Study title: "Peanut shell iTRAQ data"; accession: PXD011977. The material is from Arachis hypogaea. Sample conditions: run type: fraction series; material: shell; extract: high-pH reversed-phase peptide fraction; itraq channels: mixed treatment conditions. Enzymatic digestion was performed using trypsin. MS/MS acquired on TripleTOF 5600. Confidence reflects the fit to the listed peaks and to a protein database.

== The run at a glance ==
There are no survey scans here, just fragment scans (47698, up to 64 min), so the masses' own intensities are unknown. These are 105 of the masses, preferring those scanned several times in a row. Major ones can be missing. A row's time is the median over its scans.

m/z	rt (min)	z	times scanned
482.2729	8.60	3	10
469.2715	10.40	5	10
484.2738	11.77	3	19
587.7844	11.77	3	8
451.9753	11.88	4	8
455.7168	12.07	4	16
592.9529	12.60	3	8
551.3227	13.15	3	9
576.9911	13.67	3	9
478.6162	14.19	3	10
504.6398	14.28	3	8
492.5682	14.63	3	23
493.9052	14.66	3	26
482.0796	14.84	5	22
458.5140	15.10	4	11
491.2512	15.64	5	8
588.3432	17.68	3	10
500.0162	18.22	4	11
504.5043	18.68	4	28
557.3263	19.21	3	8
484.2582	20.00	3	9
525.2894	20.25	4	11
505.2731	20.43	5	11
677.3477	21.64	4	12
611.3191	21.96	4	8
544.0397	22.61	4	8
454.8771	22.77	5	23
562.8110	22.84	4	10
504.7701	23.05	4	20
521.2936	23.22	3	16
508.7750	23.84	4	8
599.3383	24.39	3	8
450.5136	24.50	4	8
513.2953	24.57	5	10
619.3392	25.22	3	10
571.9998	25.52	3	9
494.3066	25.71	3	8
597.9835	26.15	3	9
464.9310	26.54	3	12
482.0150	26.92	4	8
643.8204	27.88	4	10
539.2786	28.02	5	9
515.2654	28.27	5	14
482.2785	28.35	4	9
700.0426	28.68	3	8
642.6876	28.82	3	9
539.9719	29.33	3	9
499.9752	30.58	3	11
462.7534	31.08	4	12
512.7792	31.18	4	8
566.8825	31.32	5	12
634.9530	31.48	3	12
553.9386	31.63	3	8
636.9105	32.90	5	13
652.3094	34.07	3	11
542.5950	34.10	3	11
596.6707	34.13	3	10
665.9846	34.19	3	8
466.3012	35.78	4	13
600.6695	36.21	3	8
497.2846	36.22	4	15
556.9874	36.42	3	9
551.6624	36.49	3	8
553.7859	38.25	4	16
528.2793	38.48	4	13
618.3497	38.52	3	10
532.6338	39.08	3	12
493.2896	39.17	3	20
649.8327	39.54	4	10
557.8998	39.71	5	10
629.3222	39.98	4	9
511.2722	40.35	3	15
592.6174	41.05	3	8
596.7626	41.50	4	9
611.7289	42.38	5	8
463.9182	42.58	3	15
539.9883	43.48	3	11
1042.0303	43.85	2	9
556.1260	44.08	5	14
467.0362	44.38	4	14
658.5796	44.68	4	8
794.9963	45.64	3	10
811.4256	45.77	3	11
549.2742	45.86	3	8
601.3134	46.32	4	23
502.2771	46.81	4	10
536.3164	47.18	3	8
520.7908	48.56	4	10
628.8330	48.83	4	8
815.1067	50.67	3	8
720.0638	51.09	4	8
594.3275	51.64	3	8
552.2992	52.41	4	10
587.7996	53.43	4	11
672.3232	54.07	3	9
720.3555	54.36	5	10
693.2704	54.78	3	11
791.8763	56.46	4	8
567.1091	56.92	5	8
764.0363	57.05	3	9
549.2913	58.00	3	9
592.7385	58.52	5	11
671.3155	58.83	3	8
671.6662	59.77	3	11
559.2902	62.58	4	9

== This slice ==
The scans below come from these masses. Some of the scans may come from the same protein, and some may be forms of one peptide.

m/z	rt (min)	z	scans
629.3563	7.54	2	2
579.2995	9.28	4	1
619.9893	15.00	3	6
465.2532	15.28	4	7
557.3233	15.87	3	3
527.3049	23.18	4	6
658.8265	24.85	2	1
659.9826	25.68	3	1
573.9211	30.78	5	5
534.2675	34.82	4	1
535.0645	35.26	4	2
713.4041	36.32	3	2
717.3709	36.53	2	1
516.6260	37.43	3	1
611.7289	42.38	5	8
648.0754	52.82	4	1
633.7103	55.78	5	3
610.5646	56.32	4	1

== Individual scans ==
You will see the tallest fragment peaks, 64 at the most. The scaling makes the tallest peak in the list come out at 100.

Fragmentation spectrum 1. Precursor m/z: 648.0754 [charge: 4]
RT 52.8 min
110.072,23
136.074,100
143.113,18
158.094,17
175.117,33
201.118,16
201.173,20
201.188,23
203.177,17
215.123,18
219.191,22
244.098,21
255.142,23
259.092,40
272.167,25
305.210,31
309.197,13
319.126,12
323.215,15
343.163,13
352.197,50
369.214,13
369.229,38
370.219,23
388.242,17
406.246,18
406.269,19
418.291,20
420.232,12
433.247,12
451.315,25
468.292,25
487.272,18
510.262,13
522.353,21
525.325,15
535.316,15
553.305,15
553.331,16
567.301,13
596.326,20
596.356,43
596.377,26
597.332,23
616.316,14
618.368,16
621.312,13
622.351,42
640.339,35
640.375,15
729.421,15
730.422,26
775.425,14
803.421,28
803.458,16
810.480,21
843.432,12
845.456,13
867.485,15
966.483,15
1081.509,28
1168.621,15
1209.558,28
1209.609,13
Peptide call: [iTRAQ8plex]-TFSYYDQVLDATATLGAVPPR
P(correct): 99%
Also possible: nothing close
Explained peaks:
| m/z | ion |
|---|---|
| 136.074 | imm. Y |
| 158.094 | y1-NH3 |
| 175.117 | y1 |
| 255.142 | y2-NH3 |
| 272.167 | y2 |
| 305.210 | whole tag |
| 343.163 | internal-DQV |
| 352.197 | y3-NH3 |
| 369.229 | y3 |
| 406.269 | b1 |
| 468.292 | y4 |
| 525.325 | a2 |
| 535.316 | b2-H2O |
| 553.331 | b2 |
| 596.356 | y6 |
| 622.351 | b3-H2O |
| 640.375 | b3 |
| 775.425 | a4 |
| 803.421 | b4 |
| 810.480 | y8 |
| 966.483 | b5 |
| 1081.509 | b6 |
| 1168.621 | y12 |
| 1209.558 | b7 |

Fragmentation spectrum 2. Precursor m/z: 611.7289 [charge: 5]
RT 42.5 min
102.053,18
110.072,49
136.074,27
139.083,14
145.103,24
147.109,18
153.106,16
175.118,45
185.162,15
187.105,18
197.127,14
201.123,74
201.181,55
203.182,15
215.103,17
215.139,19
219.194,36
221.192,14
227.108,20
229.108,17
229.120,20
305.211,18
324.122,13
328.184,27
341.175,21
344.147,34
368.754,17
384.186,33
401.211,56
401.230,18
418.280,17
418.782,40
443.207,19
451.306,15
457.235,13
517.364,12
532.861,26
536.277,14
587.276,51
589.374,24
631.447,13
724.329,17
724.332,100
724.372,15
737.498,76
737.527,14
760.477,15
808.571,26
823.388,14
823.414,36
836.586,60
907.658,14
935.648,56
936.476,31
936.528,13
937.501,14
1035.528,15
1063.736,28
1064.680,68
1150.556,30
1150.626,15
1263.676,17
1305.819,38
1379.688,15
Peptide call: [iTRAQ8plex]-K[iTRAQ8plex]VVELQEELDIDVLVHGEPER
P(correct): 99%
Also possible: nothing close
Explained peaks:
| m/z | ion |
|---|---|
| 102.053 | imm. E |
| 110.072 | imm. H |
| 175.118 | y1 |
| 187.105 | internal-DV-CO |
| 201.123 | internal-VE-CO |
| 215.103 | internal-DV |
| 229.120 | internal-VE |
| 305.211 | whole tag |
| 324.122 | internal-HGE |
| 328.184 | internal-VVE |
| 344.147 | internal-DID |
| 384.186 | y10+++ |
| 401.211 | y3 |
| 418.782 | b2++ |
| 443.207 | internal-DIDV |
| 532.861 | b4++ |
| 587.276 | y5 |
| 589.374 | b5++ |
| 724.332 | y6 |
| 737.527 | b1 |
| 808.571 | a2 |
| 823.414 | y7 |
| 836.586 | b2 |
| 907.658 | a3 |
| 935.648 | b3 |
| 936.476 | y8 |
| 1035.528 | y9 |
| 1064.680 | b4 |
| 1150.556 | y10 |
| 1150.626 | y20-H2O++ |
| 1263.676 | y11 |
| 1305.819 | b6 |

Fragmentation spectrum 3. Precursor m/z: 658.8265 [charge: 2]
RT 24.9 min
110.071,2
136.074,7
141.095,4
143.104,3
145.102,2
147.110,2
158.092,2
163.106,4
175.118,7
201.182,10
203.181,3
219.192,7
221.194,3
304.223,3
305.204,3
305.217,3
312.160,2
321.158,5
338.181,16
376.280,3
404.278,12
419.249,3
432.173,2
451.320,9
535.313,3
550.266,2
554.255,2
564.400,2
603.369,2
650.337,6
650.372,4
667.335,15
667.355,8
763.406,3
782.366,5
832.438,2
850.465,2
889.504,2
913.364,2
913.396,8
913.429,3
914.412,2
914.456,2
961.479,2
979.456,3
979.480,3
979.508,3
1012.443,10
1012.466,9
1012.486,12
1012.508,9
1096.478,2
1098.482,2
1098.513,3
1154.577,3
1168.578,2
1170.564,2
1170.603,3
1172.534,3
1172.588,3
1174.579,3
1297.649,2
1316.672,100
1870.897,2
Peptide call: [iTRAQ8plex]-VMDLSEYR
P(correct): 99%
Also possible: nothing close
Explained peaks:
| m/z | ion |
|---|---|
| 136.074 | imm. Y |
| 158.092 | y1-NH3 |
| 175.118 | y1 |
| 321.158 | y2-NH3 |
| 338.181 | y2 |
| 376.280 | a1 |
| 404.278 | b1 |
| 535.313 | b2 |
| 554.255 | y4 |
| 650.337 | b3 |
| 667.335 | y5 |
| 763.406 | b4 |
| 782.366 | y6 |
| 832.438 | b5-H2O |
| 850.465 | b5 |
| 913.396 | y7 |
| 914.412 | y7 13C |
| 961.479 | b6-H2O |
| 979.508 | b6 |
| 1316.672 | parent |

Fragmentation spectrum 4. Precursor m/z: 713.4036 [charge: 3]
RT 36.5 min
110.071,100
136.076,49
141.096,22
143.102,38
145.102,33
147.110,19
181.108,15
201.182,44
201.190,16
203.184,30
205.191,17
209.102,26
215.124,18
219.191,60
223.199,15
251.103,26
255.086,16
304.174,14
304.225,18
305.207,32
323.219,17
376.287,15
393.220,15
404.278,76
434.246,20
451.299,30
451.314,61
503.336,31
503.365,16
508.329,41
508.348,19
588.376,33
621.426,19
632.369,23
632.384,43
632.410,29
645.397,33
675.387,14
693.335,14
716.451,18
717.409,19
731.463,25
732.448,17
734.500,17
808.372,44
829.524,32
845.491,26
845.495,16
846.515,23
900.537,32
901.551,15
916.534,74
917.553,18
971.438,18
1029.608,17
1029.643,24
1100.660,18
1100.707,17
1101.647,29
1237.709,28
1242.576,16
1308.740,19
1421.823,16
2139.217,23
Peptide call: [iTRAQ8plex]-VVEVNALAHALAGHK[iTRAQ8plex] via the M+1 peak
P(correct): 90%
Also possible: nothing close
Explained peaks:
| m/z | ion |
|---|---|
| 110.071 | imm. H |
| 305.207 | whole tag |
| 376.287 | a1 |
| 393.220 | internal-ALAH |
| 404.278 | b1 |
| 451.314 | y1 |
| 503.336 | b2 |
| 588.376 | y2 |
| 632.384 | b3 |
| 645.397 | y3 |
| 716.451 | y4 |
| 731.463 | b4 |
| 829.524 | y5 |
| 845.495 | b5 |
| 900.537 | y6 |
| 901.551 | y6 13C |
| 916.534 | b6 |
| 1029.608 | b7 |
| 1100.660 | b8 |
| 1101.647 | b8 13C |
| 1237.709 | b9 |
| 1308.740 | b10 |
| 1421.823 | b11 |

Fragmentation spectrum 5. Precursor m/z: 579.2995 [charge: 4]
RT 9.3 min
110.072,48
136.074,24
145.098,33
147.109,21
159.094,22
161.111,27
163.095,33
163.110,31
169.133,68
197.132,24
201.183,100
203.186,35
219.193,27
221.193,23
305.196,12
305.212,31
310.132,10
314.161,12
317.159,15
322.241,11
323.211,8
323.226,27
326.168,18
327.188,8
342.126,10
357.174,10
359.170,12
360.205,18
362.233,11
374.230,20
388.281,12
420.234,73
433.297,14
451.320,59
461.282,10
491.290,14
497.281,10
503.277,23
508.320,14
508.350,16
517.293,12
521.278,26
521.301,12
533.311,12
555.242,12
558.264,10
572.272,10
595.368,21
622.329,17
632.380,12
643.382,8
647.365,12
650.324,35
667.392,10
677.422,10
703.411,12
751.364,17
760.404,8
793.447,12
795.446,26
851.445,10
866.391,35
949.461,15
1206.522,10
Peptide call: [iTRAQ8plex]-DTETDTQEVPVEASGK[iTRAQ8plex]
P(correct): 99%
Also possible: nothing close
Explained peaks:
| m/z | ion |
|---|---|
| 305.212 | whole tag |
| 326.168 | internal-EVP |
| 357.174 | internal-QEV |
| 420.234 | b1 |
| 433.297 | y1-H2O |
| 451.320 | y1 |
| 503.277 | b2-H2O |
| 508.350 | y2 |
| 521.278 | b2 |
| 595.368 | y3 |
| 622.329 | a3 |
| 650.324 | b3 |
| 751.364 | b4 |
| 795.446 | y5 |
| 866.391 | b5 |
| 949.461 | b6-H2O |
| 1206.522 | b8-H2O |

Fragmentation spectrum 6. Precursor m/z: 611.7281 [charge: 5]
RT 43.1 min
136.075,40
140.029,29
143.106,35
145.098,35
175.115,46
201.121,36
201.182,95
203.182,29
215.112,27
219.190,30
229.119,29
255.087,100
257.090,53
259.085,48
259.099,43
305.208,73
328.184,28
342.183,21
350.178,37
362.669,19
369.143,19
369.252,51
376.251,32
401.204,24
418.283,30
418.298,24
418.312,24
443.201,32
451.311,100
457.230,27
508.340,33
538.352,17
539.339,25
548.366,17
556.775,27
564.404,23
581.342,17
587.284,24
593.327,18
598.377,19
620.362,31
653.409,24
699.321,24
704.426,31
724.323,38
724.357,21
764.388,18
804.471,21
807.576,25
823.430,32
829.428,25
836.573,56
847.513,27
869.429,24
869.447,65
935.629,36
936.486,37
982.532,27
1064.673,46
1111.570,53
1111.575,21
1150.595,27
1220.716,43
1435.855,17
Same precursor as scan 2. The peaks in common include that scan's b2, b3, b4, y1, y3, y5, y6 and y8.
Peptide call: [iTRAQ8plex]-K[iTRAQ8plex]VVELQEELDIDVLVHGEPER
P(correct): 99%
Also possible: nothing close
Explained peaks:
| m/z | ion |
|---|---|
| 175.115 | y1 |
| 305.208 | whole tag |
| 328.184 | internal-VVE |
| 362.669 | y6++ |
| 369.252 | b1++ |
| 401.204 | y3 |
| 443.201 | internal-DIDV |
| 587.284 | y5 |
| 653.409 | b6++ |
| 724.323 | y6 |
| 836.573 | b2 |
| 935.629 | b3 |
| 936.486 | y8 |
| 1064.673 | b4 |
| 1150.595 | y10 |

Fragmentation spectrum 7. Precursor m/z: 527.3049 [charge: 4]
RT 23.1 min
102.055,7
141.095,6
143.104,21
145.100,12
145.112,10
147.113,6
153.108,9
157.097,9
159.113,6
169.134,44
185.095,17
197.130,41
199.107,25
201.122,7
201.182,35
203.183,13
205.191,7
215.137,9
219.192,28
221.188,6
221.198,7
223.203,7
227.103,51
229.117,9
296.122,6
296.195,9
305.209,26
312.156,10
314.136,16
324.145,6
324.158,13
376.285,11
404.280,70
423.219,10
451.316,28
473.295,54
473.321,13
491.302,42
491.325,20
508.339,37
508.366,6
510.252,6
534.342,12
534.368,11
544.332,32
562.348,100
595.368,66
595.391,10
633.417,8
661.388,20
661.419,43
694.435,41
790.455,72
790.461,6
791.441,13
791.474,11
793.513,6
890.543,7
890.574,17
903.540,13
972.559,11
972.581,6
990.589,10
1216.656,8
Peptide call: [iTRAQ8plex]-VSAVEISPEPVVSGK[iTRAQ8plex]
P(correct): 99%
Also possible: nothing close
Explained peaks:
| m/z | ion |
|---|---|
| 102.055 | imm. E |
| 157.097 | internal-SP-CO |
| 169.134 | internal-PV-CO |
| 185.095 | internal-SP |
| 197.130 | internal-PV |
| 199.107 | internal-PE-CO |
| 201.122 | internal-IS |
| 227.103 | internal-PE |
| 229.117 | internal-VE |
| 296.122 | internal-SPE-H2O |
| 296.195 | internal-PVV |
| 305.209 | whole tag |
| 314.136 | internal-SPE |
| 324.158 | internal-PEP |
| 376.285 | a1 |
| 404.280 | b1 |
| 423.219 | internal-PEPV |
| 451.316 | y1 |
| 473.295 | b2-H2O |
| 491.302 | b2 |
| 508.339 | y2 |
| 544.332 | b3-H2O |
| 562.348 | b3 |
| 595.368 | y3 |
| 633.417 | a4 |
| 661.419 | b4 |
| 694.435 | y4 |
| 790.461 | b5 |
| 793.513 | y5 |
| 890.574 | y6 |
| 903.540 | b6 |
| 972.559 | b7-H2O |
| 990.589 | b7 |
| 1216.656 | b9 |

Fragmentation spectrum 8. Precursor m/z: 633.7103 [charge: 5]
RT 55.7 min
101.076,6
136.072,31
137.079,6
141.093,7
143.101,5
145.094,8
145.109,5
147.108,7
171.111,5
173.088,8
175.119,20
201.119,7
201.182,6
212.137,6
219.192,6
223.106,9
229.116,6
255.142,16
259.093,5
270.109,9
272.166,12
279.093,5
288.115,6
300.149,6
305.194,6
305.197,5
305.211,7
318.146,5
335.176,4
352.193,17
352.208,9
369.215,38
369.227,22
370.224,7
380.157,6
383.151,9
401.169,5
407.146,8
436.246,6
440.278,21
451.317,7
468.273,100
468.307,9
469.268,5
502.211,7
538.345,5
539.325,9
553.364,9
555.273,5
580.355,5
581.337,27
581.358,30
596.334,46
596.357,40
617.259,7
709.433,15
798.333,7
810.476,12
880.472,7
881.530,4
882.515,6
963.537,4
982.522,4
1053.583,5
Compared with scan 1, this peptide measures about 575.24 Da heavier. Recurring here: that scan's y1, y2, y3, y6 and y8.
Peptide call: [iTRAQ8plex]-YIPSN[Deamidated]TFSYYDQVLDATATLGAVPPR
P(correct): 85%
Also possible: [iTRAQ8plex]-YIPSNTFSYYDQVLDATATLGAVPPR via the M+1 peak 5%
Explained peaks, taking the likeliest candidate:
| m/z | ion |
|---|---|
| 145.094 | internal-AT-CO |
| 171.111 | internal-LG |
| 173.088 | internal-AT |
| 175.119 | y1 |
| 201.119 | internal-LD-CO |
| 229.116 | internal-LD |
| 255.142 | y2-NH3 |
| 270.109 | internal-DAT-H2O |
| 272.166 | y2 |
| 279.093 | internal-YD |
| 288.115 | internal-DAT |
| 300.149 | internal-LDA |
| 305.211 | whole tag |
| 352.193 | y3-NH3 |
| 369.227 | y3 |
| 370.224 | y3 13C |
| 401.169 | internal-PSN[Deamidated]T |
| 440.278 | a1 |
| 468.273 | b1 |
| 468.307 | y4 |
| 469.268 | b1 13C |
| 539.325 | y5 |
| 553.364 | a2 |
| 581.358 | b2 |
| 596.357 | y6 |
| 709.433 | y7 |
| 810.476 | y8 |
| 880.472 | b5 |
| 881.530 | y9 |
| 963.537 | b6-H2O |
| 1053.583 | y11 |

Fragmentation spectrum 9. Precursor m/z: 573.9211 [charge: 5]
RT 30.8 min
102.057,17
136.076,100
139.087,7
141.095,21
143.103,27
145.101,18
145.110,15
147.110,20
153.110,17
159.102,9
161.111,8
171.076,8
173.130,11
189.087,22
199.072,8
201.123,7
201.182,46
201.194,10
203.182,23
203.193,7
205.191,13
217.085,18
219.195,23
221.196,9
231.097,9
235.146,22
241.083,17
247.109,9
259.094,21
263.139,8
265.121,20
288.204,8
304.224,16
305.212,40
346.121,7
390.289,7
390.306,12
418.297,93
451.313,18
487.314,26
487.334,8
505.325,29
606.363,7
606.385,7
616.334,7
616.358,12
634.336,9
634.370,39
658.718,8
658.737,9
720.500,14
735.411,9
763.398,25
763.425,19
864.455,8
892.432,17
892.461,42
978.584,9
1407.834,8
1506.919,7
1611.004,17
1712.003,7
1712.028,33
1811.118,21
Peptide call: [iTRAQ8plex]-ISEEEYVTSIK[iTRAQ8plex]EEIRK[iTRAQ8plex]
P(correct): 99%
Also possible: nothing close
Explained peaks:
| m/z | ion |
|---|---|
| 102.057 | imm. E |
| 136.076 | imm. Y |
| 171.076 | internal-TS-H2O |
| 173.130 | internal-VT-CO |
| 189.087 | internal-TS |
| 199.072 | internal-SE-H2O |
| 201.123 | internal-VT |
| 217.085 | internal-SE |
| 231.097 | internal-EE-CO |
| 235.146 | internal-YV-CO |
| 241.083 | internal-EE-H2O |
| 259.094 | internal-EE |
| 263.139 | internal-YV |
| 304.224 | y2++ |
| 305.212 | whole tag |
| 346.121 | internal-SEE |
| 390.306 | a1 |
| 418.297 | b1 |
| 451.313 | y1 |
| 487.314 | b2-H2O |
| 505.325 | b2 |
| 606.385 | a3 |
| 616.358 | b3-H2O |
| 634.370 | b3 |
| 658.737 | y11+++ |
| 720.500 | y3 |
| 735.411 | a4 |
| 763.425 | b4 |
| 864.455 | a5 |
| 892.461 | b5 |
| 978.584 | y5 |
| 1506.919 | y7-NH3 |
| 1611.004 | y8 |
| 1712.028 | y9 |
| 1811.118 | y10 |

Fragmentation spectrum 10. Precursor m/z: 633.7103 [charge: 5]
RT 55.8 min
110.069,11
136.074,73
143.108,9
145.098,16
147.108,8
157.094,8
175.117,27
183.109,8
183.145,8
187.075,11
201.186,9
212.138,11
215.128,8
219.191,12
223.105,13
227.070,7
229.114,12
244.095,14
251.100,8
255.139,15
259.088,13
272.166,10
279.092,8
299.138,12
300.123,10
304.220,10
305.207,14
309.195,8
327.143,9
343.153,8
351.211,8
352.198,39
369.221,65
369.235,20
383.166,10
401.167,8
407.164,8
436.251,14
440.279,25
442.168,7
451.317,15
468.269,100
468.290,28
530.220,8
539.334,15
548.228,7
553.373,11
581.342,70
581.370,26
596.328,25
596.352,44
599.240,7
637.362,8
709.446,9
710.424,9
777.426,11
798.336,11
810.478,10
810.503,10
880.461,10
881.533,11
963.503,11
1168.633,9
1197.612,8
Same precursor as scan 8 and at about the same time. Recurring here: scan 8's y1, y2, y3, y5, y6, y7, y8 and y9.
Peptide call: [iTRAQ8plex]-YIPSN[Deamidated]TFSYYDQVLDATATLGAVPPR
P(correct): 90%
Also possible: nothing close
Explained peaks:
| m/z | ion |
|---|---|
| 136.074 | imm. Y |
| 175.117 | y1 |
| 223.105 | internal-SY-CO |
| 229.114 | internal-LD |
| 244.095 | internal-DQ |
| 251.100 | internal-SY |
| 255.139 | y2-NH3 |
| 272.166 | y2 |
| 279.092 | internal-YD |
| 305.207 | whole tag |
| 351.211 | y3-H2O |
| 352.198 | y3-NH3 |
| 369.221 | y3 |
| 401.167 | internal-PSN[Deamidated]T |
| 440.279 | a1 |
| 468.269 | b1 |
| 468.290 | y4 |
| 539.334 | y5 |
| 548.228 | internal-PSN[Deamidated]TF |
| 553.373 | a2 |
| 581.370 | b2 |
| 596.352 | y6 |
| 709.446 | y7 |
| 810.478 | y8 |
| 880.461 | b5 |
| 881.533 | y9 |
| 963.503 | b6-H2O |
| 1168.633 | y12 |
| 1197.612 | b8-H2O |

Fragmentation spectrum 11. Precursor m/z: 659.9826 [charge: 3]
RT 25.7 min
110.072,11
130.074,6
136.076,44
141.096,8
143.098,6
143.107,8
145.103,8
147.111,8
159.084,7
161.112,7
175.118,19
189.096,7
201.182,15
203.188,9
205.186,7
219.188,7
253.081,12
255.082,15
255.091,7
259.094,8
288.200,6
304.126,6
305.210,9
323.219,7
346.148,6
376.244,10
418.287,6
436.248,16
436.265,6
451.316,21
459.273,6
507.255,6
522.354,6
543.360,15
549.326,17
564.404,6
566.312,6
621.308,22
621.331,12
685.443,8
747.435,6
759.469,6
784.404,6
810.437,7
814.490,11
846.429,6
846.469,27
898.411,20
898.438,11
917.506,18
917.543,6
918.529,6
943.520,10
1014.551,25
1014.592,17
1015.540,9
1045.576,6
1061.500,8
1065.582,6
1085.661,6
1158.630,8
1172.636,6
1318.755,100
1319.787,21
Peptide call: [iTRAQ8plex]-SDGGYNYASTDLAALR
P(correct): 99%
Also possible: nothing close
Explained peaks:
| m/z | ion |
|---|---|
| 136.076 | imm. Y |
| 175.118 | y1 |
| 288.200 | y2 |
| 305.210 | whole tag |
| 459.273 | y9++ |
| 507.255 | b2 |
| 543.360 | y5 |
| 621.308 | b4 |
| 784.404 | b5 |
| 846.469 | y8 |
| 898.411 | b6 |
| 917.506 | y9 |
| 1061.500 | b7 |

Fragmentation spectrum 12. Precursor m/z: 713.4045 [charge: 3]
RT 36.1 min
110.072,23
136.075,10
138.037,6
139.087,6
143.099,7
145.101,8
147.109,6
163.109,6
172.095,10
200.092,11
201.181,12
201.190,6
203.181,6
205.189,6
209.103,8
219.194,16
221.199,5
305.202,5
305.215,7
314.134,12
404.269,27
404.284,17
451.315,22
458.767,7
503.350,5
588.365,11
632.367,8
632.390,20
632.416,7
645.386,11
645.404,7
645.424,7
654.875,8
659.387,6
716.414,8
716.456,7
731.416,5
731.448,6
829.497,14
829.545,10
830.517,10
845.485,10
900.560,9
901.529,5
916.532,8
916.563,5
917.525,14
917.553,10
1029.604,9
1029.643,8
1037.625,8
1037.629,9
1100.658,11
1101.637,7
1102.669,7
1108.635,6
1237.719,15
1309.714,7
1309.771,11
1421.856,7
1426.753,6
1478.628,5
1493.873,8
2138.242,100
Peptide call: [iTRAQ8plex]-VVEVNALAHALAGHK[iTRAQ8plex] via the M+1 peak
P(correct): 90%
Also possible: nothing close
Explained peaks:
| m/z | ion |
|---|---|
| 110.072 | imm. H |
| 305.215 | whole tag |
| 404.284 | b1 |
| 451.315 | y1 |
| 503.350 | b2 |
| 588.365 | y2 |
| 632.390 | b3 |
| 645.404 | y3 |
| 654.875 | b10++ |
| 716.456 | y4 |
| 731.448 | b4 |
| 829.497 | y5 |
| 845.485 | b5 |
| 900.560 | y6 |
| 916.532 | b6 |
| 917.525 | b6 13C |
| 1029.643 | b7 |
| 1037.625 | y7 |
| 1100.658 | b8 |
| 1108.635 | y8 |
| 1237.719 | b9 |
| 1421.856 | b11 |

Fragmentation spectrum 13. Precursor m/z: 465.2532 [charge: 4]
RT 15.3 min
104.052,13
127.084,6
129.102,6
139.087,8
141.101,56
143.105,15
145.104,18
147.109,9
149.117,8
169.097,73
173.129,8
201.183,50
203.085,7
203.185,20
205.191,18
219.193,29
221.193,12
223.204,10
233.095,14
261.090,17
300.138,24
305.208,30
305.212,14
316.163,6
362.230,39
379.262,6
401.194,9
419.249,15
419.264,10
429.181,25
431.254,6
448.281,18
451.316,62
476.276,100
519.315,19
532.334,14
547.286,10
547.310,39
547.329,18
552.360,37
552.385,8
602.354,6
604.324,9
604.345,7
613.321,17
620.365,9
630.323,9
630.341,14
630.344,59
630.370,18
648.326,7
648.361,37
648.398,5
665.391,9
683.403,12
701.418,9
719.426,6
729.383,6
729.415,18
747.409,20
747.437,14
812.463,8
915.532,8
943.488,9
Peptide call: [iTRAQ8plex]-GNATVPAMEMTK[iTRAQ8plex]
P(correct): 99%
Also possible: nothing close
Explained peaks:
| m/z | ion |
|---|---|
| 104.052 | imm. M |
| 141.101 | internal-PA-CO |
| 169.097 | internal-PA |
| 203.085 | internal-AM |
| 233.095 | internal-MT |
| 261.090 | internal-ME |
| 300.138 | internal-PAM |
| 305.212 | whole tag |
| 362.230 | b1 |
| 429.181 | internal-PAME |
| 448.281 | a2 |
| 451.316 | y1 |
| 476.276 | b2 |
| 519.315 | a3 |
| 547.286 | y7-H2O++ |
| 547.310 | b3 |
| 552.360 | y2 |
| 620.365 | a4 |
| 630.344 | b4-H2O |
| 648.361 | b4 |
| 665.391 | y3-H2O |
| 683.403 | y3 |
| 719.426 | a5 |
| 729.415 | b5-H2O |
| 747.437 | b5 |
| 812.463 | y4 |
| 915.532 | b7 |
| 943.488 | y5 |

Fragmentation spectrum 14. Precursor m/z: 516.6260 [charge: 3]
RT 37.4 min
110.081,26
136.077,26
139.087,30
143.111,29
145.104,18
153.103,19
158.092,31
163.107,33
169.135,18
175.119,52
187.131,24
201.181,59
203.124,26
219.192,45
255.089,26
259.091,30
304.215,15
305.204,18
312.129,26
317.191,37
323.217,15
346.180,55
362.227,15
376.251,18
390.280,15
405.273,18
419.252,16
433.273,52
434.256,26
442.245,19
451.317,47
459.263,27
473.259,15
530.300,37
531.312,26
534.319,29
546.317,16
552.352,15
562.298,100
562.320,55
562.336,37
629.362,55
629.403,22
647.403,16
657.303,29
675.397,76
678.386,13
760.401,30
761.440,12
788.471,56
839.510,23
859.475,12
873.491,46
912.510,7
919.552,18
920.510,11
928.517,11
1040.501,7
Peptide call: [iTRAQ8plex]-QEILMVAIGNR
P(correct): 99%
Also possible: nothing close
Explained peaks:
| m/z | ion |
|---|---|
| 158.092 | y1-NH3 |
| 175.119 | y1 |
| 346.180 | y3 |
| 405.273 | a1 |
| 433.273 | b1 |
| 442.245 | y4-NH3 |
| 459.263 | y4 |
| 530.300 | y5 |
| 531.312 | y5 13C |
| 534.319 | a2 |
| 562.320 | b2 |
| 629.362 | y6 |
| 647.403 | a3 |
| 675.397 | b3 |
| 760.401 | y7 |
| 788.471 | b4 |
| 873.491 | y8 |
| 919.552 | b5 |

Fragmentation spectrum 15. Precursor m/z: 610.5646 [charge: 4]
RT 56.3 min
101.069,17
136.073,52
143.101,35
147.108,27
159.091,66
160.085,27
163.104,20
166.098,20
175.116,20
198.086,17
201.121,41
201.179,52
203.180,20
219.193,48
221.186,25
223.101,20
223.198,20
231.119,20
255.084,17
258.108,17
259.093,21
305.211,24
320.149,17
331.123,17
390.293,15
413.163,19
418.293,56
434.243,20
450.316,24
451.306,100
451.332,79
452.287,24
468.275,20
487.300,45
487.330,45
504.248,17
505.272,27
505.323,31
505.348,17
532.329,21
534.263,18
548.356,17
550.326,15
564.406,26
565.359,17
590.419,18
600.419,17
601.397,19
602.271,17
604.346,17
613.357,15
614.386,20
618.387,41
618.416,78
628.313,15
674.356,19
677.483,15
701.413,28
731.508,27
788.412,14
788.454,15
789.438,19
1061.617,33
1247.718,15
Peptide call: [iTRAQ8plex]-LSLLSQDWQEFSSYK[iTRAQ8plex]
P(correct): 50%
Also possible: [iTRAQ8plex]-ISLISQDWQEFSSYK[iTRAQ8plex] 50%
Explained peaks, taking the likeliest candidate:
| m/z | ion |
|---|---|
| 101.069 | imm. Q |
| 136.073 | imm. Y |
| 159.091 | imm. W |
| 305.211 | whole tag |
| 331.123 | internal-SQD |
| 390.293 | a1 |
| 418.293 | b1 |
| 451.306 | y1 |
| 468.275 | y5++ |
| 487.330 | b2-H2O |
| 505.323 | b2 |
| 590.419 | a3 |
| 600.419 | b3-H2O |
| 614.386 | y2 |
| 618.416 | b3 |
| 701.413 | y3 |
| 731.508 | b4 |
| 788.454 | y4 |
| 1061.617 | b7 |
| 1247.718 | b8 |

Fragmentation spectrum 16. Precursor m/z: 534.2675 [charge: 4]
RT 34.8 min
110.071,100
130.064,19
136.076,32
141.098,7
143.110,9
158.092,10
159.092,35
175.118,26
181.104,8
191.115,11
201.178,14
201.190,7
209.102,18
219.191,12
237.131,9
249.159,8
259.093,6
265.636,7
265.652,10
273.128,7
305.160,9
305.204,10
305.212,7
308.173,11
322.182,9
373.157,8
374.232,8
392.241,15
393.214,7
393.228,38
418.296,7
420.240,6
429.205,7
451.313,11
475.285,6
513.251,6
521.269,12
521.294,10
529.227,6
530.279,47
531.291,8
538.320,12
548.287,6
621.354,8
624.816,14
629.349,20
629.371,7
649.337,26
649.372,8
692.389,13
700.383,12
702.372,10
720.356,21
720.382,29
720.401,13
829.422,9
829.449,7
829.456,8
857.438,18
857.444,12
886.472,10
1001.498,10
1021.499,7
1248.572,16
Peptide call: [iTRAQ8plex]-SEQAHYLDWAVHAFR
P(correct): 99%
Also possible: nothing close
Explained peaks:
| m/z | ion |
|---|---|
| 110.071 | imm. H |
| 136.076 | imm. Y |
| 158.092 | y1-NH3 |
| 159.092 | imm. W |
| 175.118 | y1 |
| 181.104 | internal-AH-CO |
| 209.102 | internal-AH |
| 237.131 | internal-VH |
| 265.652 | y4++ |
| 305.160 | y2-NH3 |
| 305.212 | whole tag |
| 308.173 | internal-AVH |
| 322.182 | y2 |
| 392.241 | b1 |
| 393.228 | y3 |
| 513.251 | y4-NH3 |
| 521.294 | b2 |
| 530.279 | y4 |
| 531.291 | y4 13C |
| 621.354 | a3 |
| 624.816 | b8++ |
| 629.349 | y5 |
| 649.337 | b3 |
| 692.389 | a4 |
| 700.383 | y6 |
| 702.372 | b4-H2O |
| 720.382 | b4 |
| 829.449 | a5 |
| 857.444 | b5 |
| 886.472 | y7 |
| 1001.498 | y8 |
| 1248.572 | b8 |

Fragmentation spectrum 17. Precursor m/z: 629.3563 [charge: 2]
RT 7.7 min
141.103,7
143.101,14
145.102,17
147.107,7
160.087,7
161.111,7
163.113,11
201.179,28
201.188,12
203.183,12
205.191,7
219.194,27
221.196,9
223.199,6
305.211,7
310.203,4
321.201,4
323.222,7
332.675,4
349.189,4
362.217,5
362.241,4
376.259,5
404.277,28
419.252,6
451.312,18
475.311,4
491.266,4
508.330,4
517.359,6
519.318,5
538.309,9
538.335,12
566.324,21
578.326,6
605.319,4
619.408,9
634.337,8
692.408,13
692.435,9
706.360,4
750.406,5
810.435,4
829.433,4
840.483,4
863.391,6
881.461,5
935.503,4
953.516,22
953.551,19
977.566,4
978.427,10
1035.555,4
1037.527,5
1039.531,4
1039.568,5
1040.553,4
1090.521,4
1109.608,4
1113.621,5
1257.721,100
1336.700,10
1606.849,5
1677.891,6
Peptide call: [iTRAQ8plex]-GGFPSGK[iTRAQ8plex]
P(correct): 90%
Also possible: nothing close
Explained peaks:
| m/z | ion |
|---|---|
| 305.211 | whole tag |
| 362.241 | b1 |
| 419.252 | b2 |
| 451.312 | y1 |
| 508.330 | y2 |
| 538.335 | a3 |
| 566.324 | b3 |
| 578.326 | y3-NH3 |
| 692.435 | y4 |
| 750.406 | b5 |
| 1257.721 | parent |

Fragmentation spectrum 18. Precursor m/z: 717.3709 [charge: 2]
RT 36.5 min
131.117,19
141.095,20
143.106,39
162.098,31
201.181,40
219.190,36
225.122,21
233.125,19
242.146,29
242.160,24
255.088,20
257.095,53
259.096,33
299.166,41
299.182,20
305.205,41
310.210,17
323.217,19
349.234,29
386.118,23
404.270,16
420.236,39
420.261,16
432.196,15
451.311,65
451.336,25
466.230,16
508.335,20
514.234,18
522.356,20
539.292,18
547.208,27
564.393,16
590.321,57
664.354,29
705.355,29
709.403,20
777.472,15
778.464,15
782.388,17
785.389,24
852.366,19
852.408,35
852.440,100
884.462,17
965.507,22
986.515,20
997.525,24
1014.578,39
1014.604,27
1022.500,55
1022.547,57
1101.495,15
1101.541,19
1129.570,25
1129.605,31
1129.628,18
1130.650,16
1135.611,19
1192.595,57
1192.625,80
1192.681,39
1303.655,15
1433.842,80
Peptide call: LQGLGIFDSTNLR
P(correct): 99%
Also possible: nothing close
Explained peaks:
| m/z | ion |
|---|---|
| 225.122 | b2-NH3 |
| 242.146 | b2 |
| 299.166 | b3 |
| 590.321 | y5 |
| 705.355 | y6 |
| 852.408 | y7 |
| 965.507 | y8 |
| 1022.547 | y9 |
| 1129.570 | b11-NH3 |
| 1135.611 | y10 |
| 1192.625 | y11 |
| 1303.655 | y12-NH3 |

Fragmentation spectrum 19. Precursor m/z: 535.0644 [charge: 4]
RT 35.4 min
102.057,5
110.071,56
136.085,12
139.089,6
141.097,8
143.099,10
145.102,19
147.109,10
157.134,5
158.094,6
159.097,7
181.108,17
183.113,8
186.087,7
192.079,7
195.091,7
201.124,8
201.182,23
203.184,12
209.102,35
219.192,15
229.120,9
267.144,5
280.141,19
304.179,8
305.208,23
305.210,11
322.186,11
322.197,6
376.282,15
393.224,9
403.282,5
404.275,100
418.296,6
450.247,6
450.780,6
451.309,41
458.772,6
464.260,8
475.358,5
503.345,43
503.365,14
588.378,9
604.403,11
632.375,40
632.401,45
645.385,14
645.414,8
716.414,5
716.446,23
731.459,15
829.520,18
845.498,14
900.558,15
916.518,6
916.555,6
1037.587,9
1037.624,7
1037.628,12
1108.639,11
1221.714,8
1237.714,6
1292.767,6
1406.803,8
Peptide call: [iTRAQ8plex]-VVEVNALAHALAGHK[iTRAQ8plex]
P(correct): 99%
Also possible: nothing close
Explained peaks:
| m/z | ion |
|---|---|
| 102.057 | imm. E |
| 110.071 | imm. H |
| 158.094 | internal-NA-CO |
| 181.108 | internal-AH-CO |
| 186.087 | internal-NA |
| 201.124 | internal-VE-CO |
| 209.102 | internal-AH |
| 229.120 | internal-VE |
| 280.141 | internal-AHA |
| 305.210 | whole tag |
| 322.186 | internal-LAH |
| 376.282 | a1 |
| 393.224 | internal-ALAH |
| 404.275 | b1 |
| 450.780 | y6++ |
| 451.309 | y1 |
| 475.358 | a2 |
| 503.345 | b2 |
| 588.378 | y2 |
| 604.403 | a3 |
| 632.401 | b3 |
| 645.385 | y3 |
| 716.446 | y4 |
| 731.459 | b4 |
| 829.520 | y5 |
| 845.498 | b5 |
| 900.558 | y6 |
| 916.555 | b6 |
| 1037.624 | y7 |
| 1108.639 | y8 |
| 1221.714 | y9 |
| 1237.714 | b9 |
| 1292.767 | y10 |
| 1406.803 | y11 |

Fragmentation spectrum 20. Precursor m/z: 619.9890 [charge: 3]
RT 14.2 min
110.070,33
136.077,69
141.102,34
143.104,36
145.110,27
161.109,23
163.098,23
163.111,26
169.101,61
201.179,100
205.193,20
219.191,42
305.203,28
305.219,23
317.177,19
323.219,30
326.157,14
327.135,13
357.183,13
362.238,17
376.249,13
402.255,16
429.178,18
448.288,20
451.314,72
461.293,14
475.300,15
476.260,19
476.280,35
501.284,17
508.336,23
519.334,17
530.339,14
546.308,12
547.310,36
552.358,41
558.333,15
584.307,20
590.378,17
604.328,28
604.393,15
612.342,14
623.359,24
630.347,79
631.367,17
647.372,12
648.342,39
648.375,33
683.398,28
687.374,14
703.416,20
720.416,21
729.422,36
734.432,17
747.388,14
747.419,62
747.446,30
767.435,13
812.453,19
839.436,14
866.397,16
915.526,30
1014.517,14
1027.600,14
Same neutral mass as scan 13, at another charge. The peaks in common include scan 13's b3, b4, b5, b7, y1, y2, y3 and y4.
Peptide call: [iTRAQ8plex]-GNATVPAMEMTK[iTRAQ8plex]
P(correct): 99%
Also possible: nothing close
Explained peaks:
| m/z | ion |
|---|---|
| 362.238 | b1 |
| 429.178 | internal-PAME |
| 448.288 | a2 |
| 451.314 | y1 |
| 476.280 | b2 |
| 519.334 | a3 |
| 547.310 | b3 |
| 552.358 | y2 |
| 630.347 | b4-H2O |
| 648.375 | b4 |
| 683.398 | y3 |
| 729.422 | b5-H2O |
| 747.419 | b5 |
| 812.453 | y4 |
| 915.526 | b7 |
| 1014.517 | y6 |

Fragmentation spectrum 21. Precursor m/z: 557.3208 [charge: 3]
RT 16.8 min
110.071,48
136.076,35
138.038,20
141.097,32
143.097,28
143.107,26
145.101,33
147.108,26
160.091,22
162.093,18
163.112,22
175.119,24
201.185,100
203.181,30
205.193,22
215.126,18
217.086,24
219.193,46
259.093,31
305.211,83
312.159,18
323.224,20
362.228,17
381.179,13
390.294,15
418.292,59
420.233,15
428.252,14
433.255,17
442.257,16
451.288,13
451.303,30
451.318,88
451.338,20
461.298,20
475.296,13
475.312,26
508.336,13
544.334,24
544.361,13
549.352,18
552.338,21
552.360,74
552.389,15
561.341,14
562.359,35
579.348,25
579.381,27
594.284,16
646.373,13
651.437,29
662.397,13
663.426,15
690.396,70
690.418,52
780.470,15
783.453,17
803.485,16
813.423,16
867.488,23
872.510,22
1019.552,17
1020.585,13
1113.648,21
Peptide call: [iTRAQ8plex]-IGSQISEVTK[iTRAQ8plex]
P(correct): 99%
Also possible: nothing close
Explained peaks:
| m/z | ion |
|---|---|
| 305.211 | whole tag |
| 390.294 | a1 |
| 418.292 | b1 |
| 451.318 | y1 |
| 475.312 | b2 |
| 544.334 | b3-H2O |
| 552.360 | y2 |
| 562.359 | b3 |
| 651.437 | y3 |
| 690.418 | b4 |
| 780.470 | y4 |
| 803.485 | b5 |
| 867.488 | y5 |
| 872.510 | b6-H2O |
| 1019.552 | b7 |

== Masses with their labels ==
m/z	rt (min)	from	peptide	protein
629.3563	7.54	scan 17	[iTRAQ8plex]-GGFPSGK[iTRAQ8plex]	5-methyltetrahydropteroyltriglutamate--homocysteine S-methyltransferase (A0A444YR86)
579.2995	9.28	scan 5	[iTRAQ8plex]-DTETDTQEVPVEASGK[iTRAQ8plex]	Nucleolar protein 56 (A0A445ATJ3)
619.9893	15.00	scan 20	[iTRAQ8plex]-GNATVPAMEMTK[iTRAQ8plex]	5-methyltetrahydropteroyltriglutamate--homocysteine S-methyltransferase (A0A444YR86)
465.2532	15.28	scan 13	[iTRAQ8plex]-GNATVPAMEMTK[iTRAQ8plex]	5-methyltetrahydropteroyltriglutamate--homocysteine S-methyltransferase (A0A444YR86)
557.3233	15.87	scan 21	[iTRAQ8plex]-IGSQISEVTK[iTRAQ8plex]	Nucleolar protein 56 (A0A445ATJ3)
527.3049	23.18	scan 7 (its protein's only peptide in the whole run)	[iTRAQ8plex]-VSAVEISPEPVVSGK[iTRAQ8plex]	MD-2-related lipid-recognition domain-containing protein (A0A445A645) (rests on one peptide)
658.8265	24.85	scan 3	[iTRAQ8plex]-VMDLSEYR	Nucleolar protein 56 (A0A445ATJ3)
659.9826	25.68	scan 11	[iTRAQ8plex]-SDGGYNYASTDLAALR	arginine--tRNA ligase (A0A444YZL9)
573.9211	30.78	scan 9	[iTRAQ8plex]-ISEEEYVTSIK[iTRAQ8plex]EEIRK[iTRAQ8plex]	5-methyltetrahydropteroyltriglutamate--homocysteine S-methyltransferase (A0A444YR86)
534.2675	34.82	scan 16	[iTRAQ8plex]-SEQAHYLDWAVHAFR	5-methyltetrahydropteroyltriglutamate--homocysteine S-methyltransferase (A0A444YR86)
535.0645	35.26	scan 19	[iTRAQ8plex]-VVEVNALAHALAGHK[iTRAQ8plex]	5-methyltetrahydropteroyltriglutamate--homocysteine S-methyltransferase (A0A444YR86)
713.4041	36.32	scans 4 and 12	[iTRAQ8plex]-VVEVNALAHALAGHK[iTRAQ8plex] via the M+1 peak	5-methyltetrahydropteroyltriglutamate--homocysteine S-methyltransferase (A0A444YR86)
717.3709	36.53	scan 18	LQGLGIFDSTNLR	Bacterial surface antigen (D15) domain-containing protein (A0A444X284)
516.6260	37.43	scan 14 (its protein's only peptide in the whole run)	[iTRAQ8plex]-QEILMVAIGNR	Enhancer of mRNA-decapping protein 4 WD40 repeat region domain-containing protein (A0A444ZD55) (rests on one peptide)
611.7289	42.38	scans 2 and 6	[iTRAQ8plex]-K[iTRAQ8plex]VVELQEELDIDVLVHGEPER	5-methyltetrahydropteroyltriglutamate--homocysteine S-methyltransferase (A0A444YR86)
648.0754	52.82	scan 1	[iTRAQ8plex]-TFSYYDQVLDATATLGAVPPR	5-methyltetrahydropteroyltriglutamate--homocysteine S-methyltransferase (A0A444YR86)
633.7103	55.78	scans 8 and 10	[iTRAQ8plex]-YIPSN[Deamidated]TFSYYDQVLDATATLGAVPPR	5-methyltetrahydropteroyltriglutamate--homocysteine S-methyltransferase (A0A444YR86)
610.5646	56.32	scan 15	[iTRAQ8plex]-LSLLSQDWQEFSSYK[iTRAQ8plex] (I or L uncertain)	Bacterial surface antigen (D15) domain-containing protein (A0A444X284)

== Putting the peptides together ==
- Scans 1, 2, 4, 6, 8, 9, 10, 12, 13, 16, 17, 19 and 20: 8 peptides of 5-methyltetrahydropteroyltriglutamate--homocysteine S-methyltransferase (Ahy_B06g084100, A0A444YR86). These scans cover residues 93-118, 137-148, 317-323, 396-410, 496-531 and 656-670 of its 801 residues.
- Scans 3, 5 and 21: 3 peptides of Nucleolar protein 56 (Ahy_B01g054228, A0A445ATJ3). These scans cover residues 103-112, 274-281 and 435-450 of its 560 residues.
- Scans 15 and 18: 2 peptides of Bacterial surface antigen (D15) domain-containing protein (Ahy_B10g102509, A0A444X284). These scans cover residues 126-138 and 230-244 of its 534 residues.